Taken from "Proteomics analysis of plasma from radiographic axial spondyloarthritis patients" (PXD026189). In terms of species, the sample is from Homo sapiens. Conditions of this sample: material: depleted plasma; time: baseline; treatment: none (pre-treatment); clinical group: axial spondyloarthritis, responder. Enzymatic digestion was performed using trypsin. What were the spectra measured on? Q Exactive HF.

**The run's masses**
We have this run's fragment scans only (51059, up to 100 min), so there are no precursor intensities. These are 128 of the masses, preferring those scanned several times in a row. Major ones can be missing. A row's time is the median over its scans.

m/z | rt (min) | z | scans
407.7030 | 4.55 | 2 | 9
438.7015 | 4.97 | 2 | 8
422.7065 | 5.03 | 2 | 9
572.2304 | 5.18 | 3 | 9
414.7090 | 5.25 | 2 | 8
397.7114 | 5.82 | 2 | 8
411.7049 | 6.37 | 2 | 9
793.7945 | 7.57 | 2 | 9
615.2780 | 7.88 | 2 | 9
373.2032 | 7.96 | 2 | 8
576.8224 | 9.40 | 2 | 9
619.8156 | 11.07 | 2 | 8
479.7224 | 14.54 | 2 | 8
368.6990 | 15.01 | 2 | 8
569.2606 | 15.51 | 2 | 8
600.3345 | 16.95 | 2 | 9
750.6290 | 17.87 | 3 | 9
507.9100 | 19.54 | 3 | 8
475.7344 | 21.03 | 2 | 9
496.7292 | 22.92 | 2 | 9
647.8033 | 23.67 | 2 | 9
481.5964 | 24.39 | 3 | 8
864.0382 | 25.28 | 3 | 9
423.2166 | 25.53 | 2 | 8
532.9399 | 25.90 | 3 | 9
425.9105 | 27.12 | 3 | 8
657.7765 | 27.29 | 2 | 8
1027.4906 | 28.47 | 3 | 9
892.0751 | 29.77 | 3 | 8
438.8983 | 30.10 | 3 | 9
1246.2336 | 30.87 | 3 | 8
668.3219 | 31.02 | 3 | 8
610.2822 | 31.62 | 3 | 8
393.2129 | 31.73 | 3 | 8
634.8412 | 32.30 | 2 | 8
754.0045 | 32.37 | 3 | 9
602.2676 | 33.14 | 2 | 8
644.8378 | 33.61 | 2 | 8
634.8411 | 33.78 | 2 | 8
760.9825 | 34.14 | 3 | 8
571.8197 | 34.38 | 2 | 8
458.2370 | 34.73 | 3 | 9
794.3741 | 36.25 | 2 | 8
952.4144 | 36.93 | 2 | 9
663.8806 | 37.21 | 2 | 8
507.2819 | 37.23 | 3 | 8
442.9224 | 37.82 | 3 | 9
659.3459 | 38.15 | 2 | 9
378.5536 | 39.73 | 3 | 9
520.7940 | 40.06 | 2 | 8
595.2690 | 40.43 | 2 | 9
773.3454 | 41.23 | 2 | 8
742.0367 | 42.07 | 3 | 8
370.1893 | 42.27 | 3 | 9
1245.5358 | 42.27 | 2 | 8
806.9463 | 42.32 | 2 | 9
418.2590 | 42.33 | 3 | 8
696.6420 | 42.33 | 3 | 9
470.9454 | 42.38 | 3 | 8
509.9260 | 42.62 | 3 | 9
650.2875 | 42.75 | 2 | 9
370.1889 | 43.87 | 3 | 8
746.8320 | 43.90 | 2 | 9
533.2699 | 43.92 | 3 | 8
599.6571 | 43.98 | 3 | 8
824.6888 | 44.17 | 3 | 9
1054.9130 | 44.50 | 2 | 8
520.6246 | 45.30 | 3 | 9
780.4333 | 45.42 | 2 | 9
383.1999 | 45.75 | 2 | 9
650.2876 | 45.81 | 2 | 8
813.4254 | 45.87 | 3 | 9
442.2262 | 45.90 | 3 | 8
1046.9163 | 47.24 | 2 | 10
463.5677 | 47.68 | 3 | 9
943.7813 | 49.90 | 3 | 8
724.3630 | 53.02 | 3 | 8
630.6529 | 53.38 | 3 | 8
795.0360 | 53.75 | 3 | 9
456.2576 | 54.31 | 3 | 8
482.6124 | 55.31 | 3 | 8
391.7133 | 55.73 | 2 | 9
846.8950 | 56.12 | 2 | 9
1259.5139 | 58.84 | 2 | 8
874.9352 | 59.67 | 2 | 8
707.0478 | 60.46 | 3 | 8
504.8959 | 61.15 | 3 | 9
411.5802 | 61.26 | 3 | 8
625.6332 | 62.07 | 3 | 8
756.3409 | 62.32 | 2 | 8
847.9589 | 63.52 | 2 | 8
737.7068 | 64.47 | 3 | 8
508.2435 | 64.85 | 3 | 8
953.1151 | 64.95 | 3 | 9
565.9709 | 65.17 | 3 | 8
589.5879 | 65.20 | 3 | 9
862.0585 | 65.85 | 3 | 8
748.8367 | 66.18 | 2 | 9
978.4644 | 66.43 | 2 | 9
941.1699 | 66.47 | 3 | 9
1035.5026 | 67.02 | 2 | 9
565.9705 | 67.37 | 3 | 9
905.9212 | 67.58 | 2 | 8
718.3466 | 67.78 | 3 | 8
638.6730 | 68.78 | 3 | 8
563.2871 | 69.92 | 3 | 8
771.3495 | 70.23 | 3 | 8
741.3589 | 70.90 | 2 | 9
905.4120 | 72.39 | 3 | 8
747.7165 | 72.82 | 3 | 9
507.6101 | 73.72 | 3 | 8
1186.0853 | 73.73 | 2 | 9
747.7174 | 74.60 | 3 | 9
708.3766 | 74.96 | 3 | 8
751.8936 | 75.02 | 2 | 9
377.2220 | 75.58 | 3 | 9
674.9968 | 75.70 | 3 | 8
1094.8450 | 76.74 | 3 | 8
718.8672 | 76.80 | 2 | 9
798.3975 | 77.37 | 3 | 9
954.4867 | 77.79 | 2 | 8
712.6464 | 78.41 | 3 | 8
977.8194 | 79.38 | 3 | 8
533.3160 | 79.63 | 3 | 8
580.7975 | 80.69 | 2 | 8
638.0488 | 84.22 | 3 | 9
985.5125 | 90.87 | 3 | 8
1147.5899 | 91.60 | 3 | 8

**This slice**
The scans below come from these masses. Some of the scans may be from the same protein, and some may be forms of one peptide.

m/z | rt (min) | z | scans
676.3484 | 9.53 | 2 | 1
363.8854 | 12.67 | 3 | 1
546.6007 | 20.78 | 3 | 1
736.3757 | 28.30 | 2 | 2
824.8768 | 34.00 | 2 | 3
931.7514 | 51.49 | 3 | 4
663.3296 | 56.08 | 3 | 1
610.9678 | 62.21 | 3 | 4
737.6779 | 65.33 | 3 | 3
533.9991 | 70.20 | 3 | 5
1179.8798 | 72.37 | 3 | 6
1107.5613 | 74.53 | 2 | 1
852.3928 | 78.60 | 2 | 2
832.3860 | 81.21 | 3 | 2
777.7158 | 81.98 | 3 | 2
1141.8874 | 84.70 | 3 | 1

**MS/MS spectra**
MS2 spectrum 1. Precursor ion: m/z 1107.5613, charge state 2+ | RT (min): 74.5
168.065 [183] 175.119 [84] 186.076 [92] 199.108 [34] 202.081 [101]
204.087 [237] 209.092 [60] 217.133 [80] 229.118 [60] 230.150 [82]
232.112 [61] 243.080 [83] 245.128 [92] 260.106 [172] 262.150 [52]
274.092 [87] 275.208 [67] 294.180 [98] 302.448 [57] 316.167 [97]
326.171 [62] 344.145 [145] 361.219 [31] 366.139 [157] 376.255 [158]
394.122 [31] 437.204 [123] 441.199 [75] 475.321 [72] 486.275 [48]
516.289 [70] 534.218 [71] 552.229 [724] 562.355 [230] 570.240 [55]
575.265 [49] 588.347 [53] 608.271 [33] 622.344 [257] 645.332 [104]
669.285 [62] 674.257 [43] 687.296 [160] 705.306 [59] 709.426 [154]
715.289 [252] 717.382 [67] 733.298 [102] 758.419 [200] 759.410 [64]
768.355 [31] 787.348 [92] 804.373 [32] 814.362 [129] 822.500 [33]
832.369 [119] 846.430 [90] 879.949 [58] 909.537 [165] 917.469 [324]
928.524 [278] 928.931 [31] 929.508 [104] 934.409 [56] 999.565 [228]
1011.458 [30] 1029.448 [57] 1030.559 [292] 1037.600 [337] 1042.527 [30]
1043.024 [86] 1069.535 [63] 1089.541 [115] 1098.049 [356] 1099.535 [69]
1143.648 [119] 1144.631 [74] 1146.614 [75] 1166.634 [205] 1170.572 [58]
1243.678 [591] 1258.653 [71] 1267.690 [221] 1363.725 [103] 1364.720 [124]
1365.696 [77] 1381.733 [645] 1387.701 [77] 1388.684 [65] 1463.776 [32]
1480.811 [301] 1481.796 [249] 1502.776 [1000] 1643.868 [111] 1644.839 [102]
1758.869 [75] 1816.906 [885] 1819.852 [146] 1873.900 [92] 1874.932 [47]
Fragment assignments: y1 (175.119) | y2 (262.150) | y3 (361.219) | y5 (588.347) | y6 (717.382) | y7 (846.430) | y8 (917.469) | y9 (1030.559) | y10 (1143.648) | y11 (1258.653) | y12 (1387.701) | y16 (1816.906) | y2-17 (245.128)
Interpretation: GLARSNLDEDIIAEENIVSR
Estimated confidence: strong

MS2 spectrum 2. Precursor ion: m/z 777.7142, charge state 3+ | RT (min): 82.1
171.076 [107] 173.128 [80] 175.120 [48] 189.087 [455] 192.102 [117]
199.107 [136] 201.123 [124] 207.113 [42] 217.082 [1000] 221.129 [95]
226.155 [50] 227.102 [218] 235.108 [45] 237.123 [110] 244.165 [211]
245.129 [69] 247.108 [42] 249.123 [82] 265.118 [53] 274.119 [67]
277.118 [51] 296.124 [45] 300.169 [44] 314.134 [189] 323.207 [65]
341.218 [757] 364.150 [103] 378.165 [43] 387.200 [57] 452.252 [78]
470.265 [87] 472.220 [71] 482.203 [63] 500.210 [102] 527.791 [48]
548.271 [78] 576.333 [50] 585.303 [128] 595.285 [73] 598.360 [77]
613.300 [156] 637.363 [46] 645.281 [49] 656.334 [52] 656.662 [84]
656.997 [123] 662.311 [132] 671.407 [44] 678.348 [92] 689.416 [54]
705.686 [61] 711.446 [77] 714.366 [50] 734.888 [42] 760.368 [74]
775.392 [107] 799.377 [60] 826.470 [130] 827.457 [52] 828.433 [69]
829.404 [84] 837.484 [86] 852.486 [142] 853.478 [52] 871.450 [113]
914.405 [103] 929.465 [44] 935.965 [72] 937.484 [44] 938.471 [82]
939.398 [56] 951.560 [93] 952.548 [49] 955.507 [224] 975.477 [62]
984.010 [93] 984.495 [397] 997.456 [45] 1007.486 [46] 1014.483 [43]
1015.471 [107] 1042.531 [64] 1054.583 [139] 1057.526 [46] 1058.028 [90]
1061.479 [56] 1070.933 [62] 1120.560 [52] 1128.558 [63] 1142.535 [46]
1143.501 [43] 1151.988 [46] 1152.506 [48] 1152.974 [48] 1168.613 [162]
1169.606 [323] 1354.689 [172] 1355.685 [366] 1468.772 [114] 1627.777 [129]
Fragment assignments: y2 (244.165) | y3 (341.218) | y4 (470.265) | y5 (598.360) | y6 (711.446) | y7 (826.470) | y8 (955.507) | y9 (1054.583) | y9(2+) (527.791) | y10 (1169.606) | y10(2+) (585.303) | y11 (1355.685) | y11(2+) (678.348) | y12 (1468.772) | y12(2+) (734.888) | y14(2+) (871.450) | y15(2+) (935.965) | y16(2+) (984.495) | y16(3+) (656.662) | y17(2+) (1058.028) | y17(3+) (705.686) | b2 (217.082) | b3 (364.150) | y2-18 (226.155) | y3-18 (323.207) | y4-18 (452.252) | y8-17 (938.471) | y16-18(2+) (975.477) | a2 (189.087) | int. PE-28 (199.107) | int. PE (227.102) | int. FP (245.129) | int. EF-28 (249.123) | int. SW (274.119) | int. EF (277.118) | int. PES-18 (296.124) | int. WL (300.169) | int. PES (314.134) | int. PESWL (613.300) | int. PESWLW (799.377) | y16(3+) isotope (656.997)
Interpretation: SEFPESWLWN(deam)VEDLKEPPK
Estimated confidence: very strong

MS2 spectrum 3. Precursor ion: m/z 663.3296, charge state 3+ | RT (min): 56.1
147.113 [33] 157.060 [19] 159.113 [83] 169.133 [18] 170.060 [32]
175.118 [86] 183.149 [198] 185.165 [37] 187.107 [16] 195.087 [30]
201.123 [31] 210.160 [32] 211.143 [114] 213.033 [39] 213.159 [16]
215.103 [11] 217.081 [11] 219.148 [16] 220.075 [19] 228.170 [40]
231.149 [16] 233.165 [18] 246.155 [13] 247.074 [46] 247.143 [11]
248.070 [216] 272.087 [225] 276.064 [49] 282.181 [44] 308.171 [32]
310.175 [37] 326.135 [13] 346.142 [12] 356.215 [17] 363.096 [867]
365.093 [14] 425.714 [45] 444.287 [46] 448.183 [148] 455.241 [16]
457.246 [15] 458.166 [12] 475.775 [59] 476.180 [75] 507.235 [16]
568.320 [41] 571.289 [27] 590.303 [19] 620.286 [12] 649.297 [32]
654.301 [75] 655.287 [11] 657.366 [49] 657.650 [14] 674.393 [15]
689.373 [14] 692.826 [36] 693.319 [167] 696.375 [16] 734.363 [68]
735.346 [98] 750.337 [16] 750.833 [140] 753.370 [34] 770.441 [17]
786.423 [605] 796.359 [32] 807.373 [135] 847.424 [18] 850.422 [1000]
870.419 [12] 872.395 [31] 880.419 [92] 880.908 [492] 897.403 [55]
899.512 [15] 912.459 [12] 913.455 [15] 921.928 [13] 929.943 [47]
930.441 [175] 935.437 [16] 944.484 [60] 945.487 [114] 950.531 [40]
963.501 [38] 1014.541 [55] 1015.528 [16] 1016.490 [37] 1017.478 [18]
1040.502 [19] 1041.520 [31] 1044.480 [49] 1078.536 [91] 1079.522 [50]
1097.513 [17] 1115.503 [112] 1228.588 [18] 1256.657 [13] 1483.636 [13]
Fragment assignments: y1 (175.118) | y5 (674.393) | y7 (950.531) | y7(2+) (475.775) | y10(2+) (693.319) | y11(2+) (750.833) | y12(2+) (807.373) | y13(2+) (880.908) | y14(2+) (930.441) | b2 (228.170) | y5-17 (657.366) | y11-17 (1483.636) | y13-17(2+) (872.395) | y14-17(2+) (921.928) | b2-18 (210.160) | b2-17 (211.143) | p-17(3+) (657.650)
Interpretation: KVFLDC(cam)C(cam)N(deam)YITELRR
Estimated confidence: very strong

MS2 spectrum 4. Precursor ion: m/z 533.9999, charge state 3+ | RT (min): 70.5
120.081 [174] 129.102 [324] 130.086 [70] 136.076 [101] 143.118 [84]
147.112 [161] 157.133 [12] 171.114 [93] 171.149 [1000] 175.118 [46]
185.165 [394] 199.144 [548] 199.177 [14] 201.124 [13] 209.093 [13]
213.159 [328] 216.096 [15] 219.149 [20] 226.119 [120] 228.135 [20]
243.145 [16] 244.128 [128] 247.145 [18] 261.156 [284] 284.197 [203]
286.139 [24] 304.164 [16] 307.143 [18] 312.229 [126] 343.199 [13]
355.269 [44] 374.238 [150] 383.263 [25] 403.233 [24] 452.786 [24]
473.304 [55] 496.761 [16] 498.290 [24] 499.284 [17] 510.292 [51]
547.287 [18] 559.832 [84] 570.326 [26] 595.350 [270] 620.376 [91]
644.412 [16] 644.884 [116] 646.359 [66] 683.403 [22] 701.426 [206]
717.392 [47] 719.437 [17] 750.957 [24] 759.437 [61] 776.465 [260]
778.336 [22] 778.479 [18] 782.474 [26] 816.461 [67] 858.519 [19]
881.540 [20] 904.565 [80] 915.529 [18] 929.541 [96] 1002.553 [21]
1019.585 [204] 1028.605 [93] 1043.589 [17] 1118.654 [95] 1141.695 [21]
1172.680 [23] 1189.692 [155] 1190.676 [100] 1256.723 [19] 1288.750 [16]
Fragment assignments: y1 (147.112) | y2 (261.156) | y3 (374.238) | y4 (473.304) | y5 (620.376) | y6 (719.437) | y7 (776.465) | y8 (904.565) | y8(2+) (452.786) | y9 (1019.585) | y9(2+) (510.292) | y10 (1118.654) | y10(2+) (559.832) | y11 (1189.692) | y11(2+) (595.350) | y12 (1288.750) | y12(2+) (644.884) | y13(2+) (701.426) | y14(2+) (750.957) | b2 (199.144) | b3 (312.229) | b9 (881.540) | y1-18 (129.102) | y1-17 (130.086) | y2-18 (243.145) | y2-17 (244.128) | y7-17 (759.437) | y9-17 (1002.553) | a2 (171.149) | int. VA-28 (143.118) | int. VA (171.114) | int. VL-28 (185.165) | int. VL (213.159) | int. VF-28 (219.149) | int. LN (228.135) | int. VF (247.145) | int. LVA (284.197) | int. AVD (286.139) | int. GVF (304.164) | int. VDK (343.199) | int. VLVA (383.263) | int. GVFV (403.233) | imm. F (120.081)
Interpretation: VVLVAVDKGVFVLNK
Estimated confidence: very strong

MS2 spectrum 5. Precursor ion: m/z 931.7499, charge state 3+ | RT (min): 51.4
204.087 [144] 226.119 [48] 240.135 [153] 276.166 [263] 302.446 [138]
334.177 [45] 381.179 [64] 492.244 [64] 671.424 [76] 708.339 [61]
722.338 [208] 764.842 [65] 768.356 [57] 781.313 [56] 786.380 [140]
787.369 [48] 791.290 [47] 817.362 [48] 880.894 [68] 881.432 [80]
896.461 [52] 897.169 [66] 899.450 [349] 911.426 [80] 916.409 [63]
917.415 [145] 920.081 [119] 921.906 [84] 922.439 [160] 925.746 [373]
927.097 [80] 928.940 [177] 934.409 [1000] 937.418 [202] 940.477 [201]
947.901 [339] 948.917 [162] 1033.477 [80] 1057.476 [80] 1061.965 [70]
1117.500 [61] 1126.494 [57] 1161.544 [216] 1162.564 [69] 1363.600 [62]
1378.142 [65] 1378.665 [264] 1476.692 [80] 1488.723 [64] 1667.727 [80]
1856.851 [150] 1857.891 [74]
Fragment assignments: y2 (276.166) | y4 (492.244) | y6 (722.338) | y8 (934.409) | y9 (1033.477) | y10 (1161.544) | y12 (1363.600) | y13 (1476.692) | y17 (1856.851) | y17(2+) (928.940) | y19(2+) (1061.965) | y20(2+) (1126.494) | b8 (937.418) | b16(2+) (880.894) | y8-18 (916.409) | y14-18(2+) (787.369) | y20-18(2+) (1117.500) | b17-17(2+) (921.906) | p-18(3+) (925.746) | int. PPAD (381.179)
Interpretation: EGVQKEDIPPADLSDQVPDTESETR with a calcium ion in place of two protons (+37.947 Da); the site is not settled
Estimated confidence: weak

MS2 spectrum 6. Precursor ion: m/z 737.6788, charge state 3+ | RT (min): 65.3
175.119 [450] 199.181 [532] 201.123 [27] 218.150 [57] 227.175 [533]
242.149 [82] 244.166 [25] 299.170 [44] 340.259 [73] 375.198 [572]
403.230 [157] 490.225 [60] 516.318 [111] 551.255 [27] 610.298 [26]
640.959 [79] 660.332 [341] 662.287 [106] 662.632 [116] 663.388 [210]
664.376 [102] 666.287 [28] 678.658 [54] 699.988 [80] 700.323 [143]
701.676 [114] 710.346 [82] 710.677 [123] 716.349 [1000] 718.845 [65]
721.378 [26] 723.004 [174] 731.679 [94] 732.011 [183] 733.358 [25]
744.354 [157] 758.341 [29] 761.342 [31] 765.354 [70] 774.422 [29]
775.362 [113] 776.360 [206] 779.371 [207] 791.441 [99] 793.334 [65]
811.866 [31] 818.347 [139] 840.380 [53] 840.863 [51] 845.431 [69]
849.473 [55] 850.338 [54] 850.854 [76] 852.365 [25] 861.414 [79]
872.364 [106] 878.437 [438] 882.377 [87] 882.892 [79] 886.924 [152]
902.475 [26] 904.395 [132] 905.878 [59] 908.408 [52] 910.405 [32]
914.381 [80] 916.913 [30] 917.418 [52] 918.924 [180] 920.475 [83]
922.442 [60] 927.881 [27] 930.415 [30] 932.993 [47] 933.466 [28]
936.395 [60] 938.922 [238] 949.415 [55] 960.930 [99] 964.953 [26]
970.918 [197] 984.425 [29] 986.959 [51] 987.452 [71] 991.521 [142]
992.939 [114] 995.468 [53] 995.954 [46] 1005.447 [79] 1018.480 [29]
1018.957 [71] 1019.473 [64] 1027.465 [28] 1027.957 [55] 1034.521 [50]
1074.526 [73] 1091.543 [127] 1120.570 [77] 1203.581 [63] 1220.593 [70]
Fragment assignments: no ion series assigned
Interpretation: unidentified

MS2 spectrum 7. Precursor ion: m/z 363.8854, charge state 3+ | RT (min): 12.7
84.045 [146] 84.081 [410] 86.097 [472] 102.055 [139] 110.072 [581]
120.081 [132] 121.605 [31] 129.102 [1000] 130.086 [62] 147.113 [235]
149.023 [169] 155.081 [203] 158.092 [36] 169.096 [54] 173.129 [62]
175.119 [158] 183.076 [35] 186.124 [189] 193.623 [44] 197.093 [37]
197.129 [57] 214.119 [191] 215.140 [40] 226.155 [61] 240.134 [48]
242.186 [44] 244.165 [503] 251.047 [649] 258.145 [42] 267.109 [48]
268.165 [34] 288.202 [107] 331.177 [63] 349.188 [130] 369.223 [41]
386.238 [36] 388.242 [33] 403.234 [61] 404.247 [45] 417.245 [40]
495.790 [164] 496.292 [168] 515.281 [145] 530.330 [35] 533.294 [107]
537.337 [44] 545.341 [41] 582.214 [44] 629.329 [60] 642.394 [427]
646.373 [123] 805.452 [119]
Fragment assignments: y1 (175.119) | y2 (288.202) | y3 (417.245) | y4 (545.341) | y5 (642.394) | y6 (805.452) | y6(2+) (403.234) | y8(2+) (495.790) | y1-17 (158.092) | b3-17 (268.165) | a2 (129.102) | int. GKY (349.188) | imm. E-18 (84.045) | imm. K-17 (84.081) | imm. L/I (86.097) | imm. E (102.055) | y8(2+) isotope (496.292)
Interpretation: VGKYPKELR
Estimated confidence: very strong

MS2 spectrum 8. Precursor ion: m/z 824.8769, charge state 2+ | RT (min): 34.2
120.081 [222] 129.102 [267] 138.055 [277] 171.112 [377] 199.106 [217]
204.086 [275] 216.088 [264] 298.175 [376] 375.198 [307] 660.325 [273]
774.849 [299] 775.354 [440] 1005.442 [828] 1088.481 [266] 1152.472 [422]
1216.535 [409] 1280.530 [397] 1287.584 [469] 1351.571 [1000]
Fragment assignments: y3 (375.198) | y6 (660.325) | y7 (775.354) | y9 (1005.442) | y10 (1152.472) | y11 (1280.530) | y12 (1351.571) | b2 (199.106) | b3 (298.175) | y10-64 (1088.481) | y11-64 (1216.535) | a2 (171.112)
Interpretation: TPVAQM(ox)TEDAVDAER
Estimated confidence: very strong

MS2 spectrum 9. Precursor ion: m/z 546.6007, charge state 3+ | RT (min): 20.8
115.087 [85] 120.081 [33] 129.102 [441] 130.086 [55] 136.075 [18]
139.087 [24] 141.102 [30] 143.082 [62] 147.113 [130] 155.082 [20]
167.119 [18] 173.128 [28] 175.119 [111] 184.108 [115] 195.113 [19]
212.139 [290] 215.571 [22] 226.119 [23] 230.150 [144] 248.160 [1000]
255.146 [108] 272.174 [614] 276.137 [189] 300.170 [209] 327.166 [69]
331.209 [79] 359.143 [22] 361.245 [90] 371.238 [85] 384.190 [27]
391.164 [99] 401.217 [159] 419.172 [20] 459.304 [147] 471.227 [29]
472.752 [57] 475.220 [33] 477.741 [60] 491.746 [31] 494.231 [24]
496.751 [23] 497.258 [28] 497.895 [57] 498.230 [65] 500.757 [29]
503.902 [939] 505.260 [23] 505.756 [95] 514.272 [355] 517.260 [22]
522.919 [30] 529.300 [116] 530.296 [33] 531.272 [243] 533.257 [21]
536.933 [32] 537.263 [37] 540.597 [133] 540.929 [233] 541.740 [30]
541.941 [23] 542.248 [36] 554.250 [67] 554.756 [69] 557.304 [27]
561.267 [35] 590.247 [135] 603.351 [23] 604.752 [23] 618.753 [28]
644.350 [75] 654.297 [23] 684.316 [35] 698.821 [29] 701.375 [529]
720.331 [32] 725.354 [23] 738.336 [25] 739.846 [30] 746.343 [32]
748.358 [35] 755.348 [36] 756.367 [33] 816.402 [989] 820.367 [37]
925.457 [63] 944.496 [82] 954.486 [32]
Fragment assignments: no ion series assigned
Interpretation: not identified

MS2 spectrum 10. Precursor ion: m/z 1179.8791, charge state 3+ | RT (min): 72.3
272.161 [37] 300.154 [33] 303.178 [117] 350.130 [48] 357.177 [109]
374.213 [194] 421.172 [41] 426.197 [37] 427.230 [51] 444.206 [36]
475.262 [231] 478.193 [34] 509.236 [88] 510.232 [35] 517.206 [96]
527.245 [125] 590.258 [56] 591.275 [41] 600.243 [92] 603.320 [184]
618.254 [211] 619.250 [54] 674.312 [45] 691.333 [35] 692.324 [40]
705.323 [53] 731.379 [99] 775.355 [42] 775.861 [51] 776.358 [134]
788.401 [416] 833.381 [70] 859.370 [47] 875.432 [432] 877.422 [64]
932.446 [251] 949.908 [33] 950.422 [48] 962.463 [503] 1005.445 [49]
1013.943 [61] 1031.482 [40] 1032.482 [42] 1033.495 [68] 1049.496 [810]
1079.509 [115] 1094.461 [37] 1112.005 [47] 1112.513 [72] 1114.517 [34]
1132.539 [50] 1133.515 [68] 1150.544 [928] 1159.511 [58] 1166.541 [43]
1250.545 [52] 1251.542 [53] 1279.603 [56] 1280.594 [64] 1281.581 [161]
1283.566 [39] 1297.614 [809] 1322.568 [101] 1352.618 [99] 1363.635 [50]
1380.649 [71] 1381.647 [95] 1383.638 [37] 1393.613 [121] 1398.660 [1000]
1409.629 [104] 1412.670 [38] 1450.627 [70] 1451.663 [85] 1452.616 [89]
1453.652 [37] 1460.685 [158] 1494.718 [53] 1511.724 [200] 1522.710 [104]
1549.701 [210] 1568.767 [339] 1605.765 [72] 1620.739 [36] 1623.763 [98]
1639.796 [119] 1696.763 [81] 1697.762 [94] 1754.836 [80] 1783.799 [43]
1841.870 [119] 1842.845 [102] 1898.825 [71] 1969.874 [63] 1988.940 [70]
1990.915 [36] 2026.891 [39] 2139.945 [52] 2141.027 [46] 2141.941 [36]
Fragment assignments: y2 (303.178) | y3 (374.213) | y4 (475.262) | y5 (603.320) | y6 (731.379) | y7 (788.401) | y8 (875.432) | y9 (962.463) | y10 (1049.496) | y11 (1150.544) | y12 (1297.614) | y13 (1398.660) | y14 (1511.724) | y15 (1568.767) | y16 (1639.796) | y17 (1754.836) | y18 (1841.870) | y19 (1988.940) | y27(2+) (1383.638) | y29(2+) (1460.685) | b3 (300.154) | b4 (357.177) | b5 (517.206) | b6 (618.254) | b9 (859.370) | b12 (1159.511) | b13 (1322.568) | b14 (1393.613) | b15 (1450.627) | b16 (1549.701) | b16(2+) (775.355) | b17 (1696.763) | b18 (1783.799) | b19 (1898.825) | b19(2+) (949.908) | b20 (1969.874) | b21 (2026.891) | b21(2+) (1013.943) | b22 (2139.945) | y10-18 (1031.482) | y10-17 (1032.482) | y11-18 (1132.539) | y11-17 (1133.515) | y12-18 (1279.603) | y12-17 (1280.594) | y13-18 (1380.649) | y13-17 (1381.647) | y14-17 (1494.718) | y29-18(2+) (1451.663) | b6-18 (600.243) | b21-17(2+) (1005.445) | b23-18(2+) (1112.005) | b23-17(2+) (1112.513) | a3 (272.161) | a6 (590.258) | int. FSDA (421.172) | int. PGSGK (427.230) | b16(2+) isotope (775.861) | b17 isotope (1697.762)
Interpretation: ADIGC(cam)TPGSGKDYAGVFSDAGLTFTSSSGQQTAQR
Estimated confidence: very strong

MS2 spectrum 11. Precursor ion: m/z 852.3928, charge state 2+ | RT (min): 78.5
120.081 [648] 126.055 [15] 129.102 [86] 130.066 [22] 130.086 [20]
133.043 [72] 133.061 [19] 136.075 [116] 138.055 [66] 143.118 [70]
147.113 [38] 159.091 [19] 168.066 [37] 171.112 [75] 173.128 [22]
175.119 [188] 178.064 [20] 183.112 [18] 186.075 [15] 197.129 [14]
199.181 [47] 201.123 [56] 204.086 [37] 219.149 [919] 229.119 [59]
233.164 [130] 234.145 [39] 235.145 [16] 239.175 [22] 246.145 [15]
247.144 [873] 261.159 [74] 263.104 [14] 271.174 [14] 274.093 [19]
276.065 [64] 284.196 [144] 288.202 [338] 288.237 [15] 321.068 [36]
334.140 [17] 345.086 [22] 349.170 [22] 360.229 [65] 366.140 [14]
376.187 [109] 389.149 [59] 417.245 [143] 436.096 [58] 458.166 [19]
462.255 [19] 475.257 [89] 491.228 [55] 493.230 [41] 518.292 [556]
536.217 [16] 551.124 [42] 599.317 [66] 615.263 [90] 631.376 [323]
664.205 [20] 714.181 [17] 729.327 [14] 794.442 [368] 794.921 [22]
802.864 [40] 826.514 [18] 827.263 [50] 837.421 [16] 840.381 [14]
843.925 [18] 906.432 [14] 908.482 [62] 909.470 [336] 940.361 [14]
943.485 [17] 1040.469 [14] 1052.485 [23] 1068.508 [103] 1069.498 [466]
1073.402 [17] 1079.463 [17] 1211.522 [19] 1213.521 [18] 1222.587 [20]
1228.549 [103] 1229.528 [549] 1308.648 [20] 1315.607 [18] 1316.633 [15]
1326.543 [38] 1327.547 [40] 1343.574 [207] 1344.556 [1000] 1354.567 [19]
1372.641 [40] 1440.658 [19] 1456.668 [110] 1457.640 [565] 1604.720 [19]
Fragment assignments: y1 (175.119) | y2 (288.202) | y3 (417.245) | y4 (518.292) | y5 (631.376) | y6 (794.442) | y7 (909.470) | y8 (1069.498) | y9 (1229.528) | y9(2+) (615.263) | y10 (1344.556) | y11 (1457.640) | y11(2+) (729.327) | y12 (1604.720) | y12(2+) (802.864) | b2 (247.144) | b3 (360.229) | b4 (475.257) | b8 (1073.402) | y2-17 (271.174) | y8-17 (1052.485) | y9-18 (1211.522) | y10-18 (1326.543) | y10-17 (1327.547) | a2 (219.149) | int. LD-28 (201.123) | int. LD (229.119) | int. FL-28 (233.164) | int. FL (261.159) | int. DC(cam) (276.065) | int. C(cam)C(cam) (321.068) | int. FLD (376.187) | int. LDC(cam) (389.149) | int. DC(cam)C(cam) (436.096) | int. N(deam)YIT (493.230) | int. FLDC(cam) (536.217) | int. DC(cam)C(cam)N(deam) (551.124) | imm. F (120.081) | imm. C(cam) (133.043) | imm. Y (136.075)
Interpretation: VFLDC(cam)C(cam)N(deam)YITELR
Estimated confidence: very strong

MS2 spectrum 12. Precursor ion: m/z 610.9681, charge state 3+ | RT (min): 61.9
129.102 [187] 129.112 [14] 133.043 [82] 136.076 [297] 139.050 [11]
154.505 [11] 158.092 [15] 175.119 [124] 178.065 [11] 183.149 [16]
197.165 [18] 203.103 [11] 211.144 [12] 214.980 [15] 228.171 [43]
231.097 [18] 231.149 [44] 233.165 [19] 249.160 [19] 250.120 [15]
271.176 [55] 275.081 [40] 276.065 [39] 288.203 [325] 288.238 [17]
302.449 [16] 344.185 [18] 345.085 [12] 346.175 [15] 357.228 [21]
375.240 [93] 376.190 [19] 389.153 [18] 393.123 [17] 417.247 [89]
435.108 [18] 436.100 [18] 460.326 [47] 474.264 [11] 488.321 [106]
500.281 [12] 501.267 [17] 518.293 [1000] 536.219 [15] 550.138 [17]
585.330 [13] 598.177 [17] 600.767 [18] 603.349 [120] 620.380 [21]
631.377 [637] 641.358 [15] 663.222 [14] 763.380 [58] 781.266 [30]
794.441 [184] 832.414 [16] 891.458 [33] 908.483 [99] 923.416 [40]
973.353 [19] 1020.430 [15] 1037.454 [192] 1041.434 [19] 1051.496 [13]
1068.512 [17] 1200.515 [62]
Against scan 11, this peptide measures about 127.11 Da heavier. Recurring here: that scan's y1, y2, y3, y4, y5 and y6. Shifted by that mass: that scan's b8 to 1200.515 (b9 here).
Fragment assignments: y1 (175.119) | y2 (288.203) | y3 (417.247) | y4 (518.293) | y5 (631.377) | y6 (794.441) | y7 (908.483) | y8 (1068.512) | b2 (228.171) | b3 (375.240) | b4 (488.321) | b5 (603.349) | b6 (763.380) | b7 (923.416) | b8 (1037.454) | b9 (1200.515) | b9(2+) (600.767) | y1-17 (158.092) | y2-17 (271.176) | y4-18 (500.281) | y4-17 (501.267) | y7-17 (891.458) | y8-17 (1051.496) | b2-17 (211.144) | b3-18 (357.228) | b8-17 (1020.430) | a4 (460.326) | int. TE-28 (203.103) | int. TE (231.097) | int. C(cam)N (275.081) | int. DC(cam) (276.065) | int. C(cam)C(cam)N (435.108) | int. FLDC(cam) (536.219) | int. DC(cam)C(cam)N (550.138) | int. C(cam)C(cam)NY (598.177) | imm. R (129.112) | imm. C(cam) (133.043) | imm. Y (136.076)
Interpretation: KVFLDC(cam)C(cam)NYITELR
Estimated confidence: very strong

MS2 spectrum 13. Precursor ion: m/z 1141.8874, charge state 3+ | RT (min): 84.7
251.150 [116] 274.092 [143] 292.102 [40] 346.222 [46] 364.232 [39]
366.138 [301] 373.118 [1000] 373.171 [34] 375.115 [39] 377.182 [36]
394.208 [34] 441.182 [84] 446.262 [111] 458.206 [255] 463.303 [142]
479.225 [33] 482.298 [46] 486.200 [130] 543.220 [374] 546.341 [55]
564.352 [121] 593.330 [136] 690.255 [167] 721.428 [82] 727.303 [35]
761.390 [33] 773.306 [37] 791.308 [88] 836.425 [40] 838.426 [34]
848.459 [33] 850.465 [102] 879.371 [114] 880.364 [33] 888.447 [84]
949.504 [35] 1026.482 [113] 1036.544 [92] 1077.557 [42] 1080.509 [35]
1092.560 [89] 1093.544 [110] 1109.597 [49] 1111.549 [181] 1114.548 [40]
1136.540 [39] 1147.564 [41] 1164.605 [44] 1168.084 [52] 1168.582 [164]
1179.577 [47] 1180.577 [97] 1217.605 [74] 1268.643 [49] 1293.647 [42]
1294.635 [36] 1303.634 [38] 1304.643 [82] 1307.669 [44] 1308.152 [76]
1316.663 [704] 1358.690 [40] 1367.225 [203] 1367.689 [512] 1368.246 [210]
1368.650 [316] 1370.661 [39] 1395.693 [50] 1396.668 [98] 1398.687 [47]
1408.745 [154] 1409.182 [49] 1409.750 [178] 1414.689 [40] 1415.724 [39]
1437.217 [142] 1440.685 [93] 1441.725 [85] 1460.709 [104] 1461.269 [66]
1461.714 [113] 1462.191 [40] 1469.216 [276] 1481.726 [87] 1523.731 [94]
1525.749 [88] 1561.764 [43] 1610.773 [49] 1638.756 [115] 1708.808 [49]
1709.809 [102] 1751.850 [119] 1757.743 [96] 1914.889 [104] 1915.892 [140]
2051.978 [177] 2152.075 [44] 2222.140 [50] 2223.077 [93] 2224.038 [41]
Fragment assignments: y4 (446.262) | y5 (593.330) | y6 (721.428) | y7 (850.465) | y8 (1036.544) | y9 (1164.605) | y10 (1293.647) | y12 (1523.731) | y13 (1638.756) | y14 (1751.850) | y15 (1914.889) | y16 (2051.978) | y16(2+) (1026.482) | y18(2+) (1111.549) | y19(2+) (1168.084) | y20(2+) (1217.605) | y22(2+) (1316.663) | y9-17 (1147.564) | y22-18(2+) (1307.669) | y22-17(2+) (1308.152) | y23-17(2+) (1358.690) | b3-17 (373.118) | b4-17 (486.200) | b5-17 (543.220) | int. PTVIA (482.298) | y15 isotope (1915.892)
Interpretation: QNM(ox)IGMTPTVIAVHYLDETEQWEKFGLEK
Estimated confidence: strong
Could also be: QNMIGM(ox)TPTVIAVHYLDETEQWEKFGLEK, very weak
The fragments leave the site open.

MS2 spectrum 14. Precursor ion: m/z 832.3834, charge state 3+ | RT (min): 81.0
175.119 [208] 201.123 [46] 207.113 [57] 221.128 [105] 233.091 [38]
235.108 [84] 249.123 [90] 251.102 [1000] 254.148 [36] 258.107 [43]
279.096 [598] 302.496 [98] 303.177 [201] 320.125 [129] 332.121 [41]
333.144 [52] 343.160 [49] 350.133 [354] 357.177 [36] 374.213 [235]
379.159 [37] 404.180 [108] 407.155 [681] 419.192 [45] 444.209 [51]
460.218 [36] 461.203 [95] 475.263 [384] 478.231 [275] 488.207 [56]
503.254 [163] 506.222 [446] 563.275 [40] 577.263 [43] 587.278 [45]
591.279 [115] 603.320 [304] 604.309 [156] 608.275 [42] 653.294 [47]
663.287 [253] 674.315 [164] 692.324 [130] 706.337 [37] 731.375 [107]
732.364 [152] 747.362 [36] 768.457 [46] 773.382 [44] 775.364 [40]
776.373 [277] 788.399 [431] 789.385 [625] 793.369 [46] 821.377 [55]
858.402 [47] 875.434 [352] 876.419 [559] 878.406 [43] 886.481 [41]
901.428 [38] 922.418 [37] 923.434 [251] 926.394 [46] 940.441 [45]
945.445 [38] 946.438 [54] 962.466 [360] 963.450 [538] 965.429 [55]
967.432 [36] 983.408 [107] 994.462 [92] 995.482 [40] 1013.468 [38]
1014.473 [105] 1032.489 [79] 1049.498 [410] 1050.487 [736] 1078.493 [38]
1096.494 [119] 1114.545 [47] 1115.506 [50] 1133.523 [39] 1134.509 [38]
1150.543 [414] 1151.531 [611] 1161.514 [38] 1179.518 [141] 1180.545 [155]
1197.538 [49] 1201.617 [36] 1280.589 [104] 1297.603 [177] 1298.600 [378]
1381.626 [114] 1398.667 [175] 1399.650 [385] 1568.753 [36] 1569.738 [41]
Fragment assignments: y1 (175.119) | y2 (303.177) | y3 (374.213) | y4 (475.263) | y5 (603.320) | y6 (732.364) | y7 (789.385) | y8 (876.419) | y9 (963.450) | y10 (1050.487) | y11 (1151.531) | y12 (1298.600) | y13 (1399.650) | y15 (1569.738) | y17(2+) (878.406) | b2 (279.096) | b3 (350.133) | b4 (407.155) | b5 (506.222) | b6 (653.294) | b9 (926.394) | b10 (983.408) | b11 (1096.494) | b12 (1197.538) | y8-18 (858.402) | y9-18 (945.445) | y11-18 (1133.523) | y11-17 (1134.509) | y12-18 (1280.589) | y13-18 (1381.626) | y15-18(2+) (776.373) | b3-18 (332.121) | b5-18 (488.207) | b11-18 (1078.493) | b12-18 (1179.518) | a2 (251.102) | a4 (379.159) | a5 (478.231) | int. YA-28 (207.113) | int. TF-28 (221.128) | int. YA (235.108) | int. TF (249.123) | int. Q(deam)Q (258.107) | int. DAGL (357.177)
Interpretation: DYAGVFSDAGLTFTSSSGQ(deam)QTAQR
Estimated confidence: weak
Could also be: DYAGVFSDAGLTFTSSSGQQ(deam)TAQR, weak
The fragments leave the site open.

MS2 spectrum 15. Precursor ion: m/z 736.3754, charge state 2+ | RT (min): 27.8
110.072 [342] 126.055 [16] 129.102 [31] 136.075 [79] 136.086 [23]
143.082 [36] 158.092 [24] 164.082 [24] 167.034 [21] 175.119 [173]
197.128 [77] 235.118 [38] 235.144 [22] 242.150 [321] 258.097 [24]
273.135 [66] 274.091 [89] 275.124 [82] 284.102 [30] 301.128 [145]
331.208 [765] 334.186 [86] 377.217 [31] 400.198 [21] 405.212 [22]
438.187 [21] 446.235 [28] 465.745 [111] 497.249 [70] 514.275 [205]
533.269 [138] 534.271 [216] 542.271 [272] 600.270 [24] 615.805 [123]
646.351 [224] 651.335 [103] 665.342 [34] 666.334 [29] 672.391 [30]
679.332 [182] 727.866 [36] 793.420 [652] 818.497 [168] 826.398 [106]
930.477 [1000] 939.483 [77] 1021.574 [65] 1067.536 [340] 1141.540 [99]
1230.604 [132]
Fragment assignments: y1 (175.119) | y3 (331.208) | y4 (446.235) | y5 (533.269) | y6 (646.351) | y7 (793.420) | y8 (930.477) | y8(2+) (465.745) | y9 (1067.536) | y9(2+) (534.271) | y10 (1230.604) | y10(2+) (615.805) | y11(2+) (665.342) | b2 (143.082) | b3 (242.150) | b4 (405.212) | b5 (542.271) | b6 (679.332) | b7 (826.398) | b8 (939.483) | b10 (1141.540) | y1-17 (158.092) | a4 (377.217) | a5 (514.275) | a6 (651.335) | p-17(2+) (727.866) | int. YH-28 (273.135) | int. HH (275.124) | int. YH (301.128) | int. VYH (400.198) | int. YHH (438.187) | imm. H (110.072) | imm. Y (136.075)
Interpretation: AAVYHHFISDGVR
Estimated confidence: very strong

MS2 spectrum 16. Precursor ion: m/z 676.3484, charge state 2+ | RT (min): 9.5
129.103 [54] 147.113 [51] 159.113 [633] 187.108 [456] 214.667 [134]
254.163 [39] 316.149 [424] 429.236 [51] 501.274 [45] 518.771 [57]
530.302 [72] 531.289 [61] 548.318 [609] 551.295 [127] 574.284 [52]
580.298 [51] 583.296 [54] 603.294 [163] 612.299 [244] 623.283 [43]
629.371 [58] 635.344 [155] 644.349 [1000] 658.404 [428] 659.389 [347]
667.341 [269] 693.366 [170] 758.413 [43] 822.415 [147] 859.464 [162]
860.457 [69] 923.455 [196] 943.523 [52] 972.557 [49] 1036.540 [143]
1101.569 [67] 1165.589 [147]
Fragment assignments: y1 (147.113) | y5 (693.366) | y6 (822.415) | y7 (923.455) | y8 (1036.540) | y8(2+) (518.771) | y9 (1165.589) | y9(2+) (583.296) | b2 (187.108) | b3 (316.149) | b4 (429.236) | b8 (943.523) | b10(2+) (603.294) | y1-18 (129.103) | y4-64 (501.274) | y5-64 (629.371) | y6-64 (758.413) | y7-64 (859.464) | y9-64(2+) (551.295) | y9-18(2+) (574.284) | a2 (159.113) | p-64(2+) (644.349) | p-18(2+) (667.341)
Interpretation: SVQ(deam)LTEKRM(ox)DK
Estimated confidence: very strong

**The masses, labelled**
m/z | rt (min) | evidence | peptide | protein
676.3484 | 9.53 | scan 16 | SVQ(deam)LTEKRM(ox)DK | C3
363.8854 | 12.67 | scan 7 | VGKYPKELR | C3
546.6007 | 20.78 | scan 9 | no label | -
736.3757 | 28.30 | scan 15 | AAVYHHFISDGVR | C3
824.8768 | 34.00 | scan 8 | TPVAQM(ox)TEDAVDAER | C3
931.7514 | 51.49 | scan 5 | EGVQKEDIPPADLSDQVPDTESETR plus a calcium ion in place of two protons (+37.947 Da), site not determined (only a guess) | C3, if the peptide is right
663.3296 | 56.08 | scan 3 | KVFLDC(cam)C(cam)N(deam)YITELRR | C3
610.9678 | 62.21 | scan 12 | KVFLDC(cam)C(cam)NYITELR | C3
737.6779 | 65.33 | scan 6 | no label | -
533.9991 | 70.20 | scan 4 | VVLVAVDKGVFVLNK | C3
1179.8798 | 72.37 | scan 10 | ADIGC(cam)TPGSGKDYAGVFSDAGLTFTSSSGQQTAQR | C3
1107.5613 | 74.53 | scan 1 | GLARSNLDEDIIAEENIVSR | C3
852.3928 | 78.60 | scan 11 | VFLDC(cam)C(cam)N(deam)YITELR | C3
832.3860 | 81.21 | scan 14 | DYAGVFSDAGLTFTSSSGQ(deam)QTAQR (site uncertain) | C3
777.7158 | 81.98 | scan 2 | SEFPESWLWN(deam)VEDLKEPPK | C3
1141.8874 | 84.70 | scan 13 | QNM(ox)IGMTPTVIAVHYLDETEQWEKFGLEK (site uncertain) | C3

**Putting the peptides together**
- Scans 1, 2, 3, 4, 7, 8, 10, 11, 12, 13, 14, 15 and 16: 13 peptides of Complement C3 (C3, P01024). These scans cover residues 593-607, 623-657, 672-691, 722-736, 745-783, 914-926, 985-999 and 1013-1041 of its 1663 residues. Scan 5 may belong here too.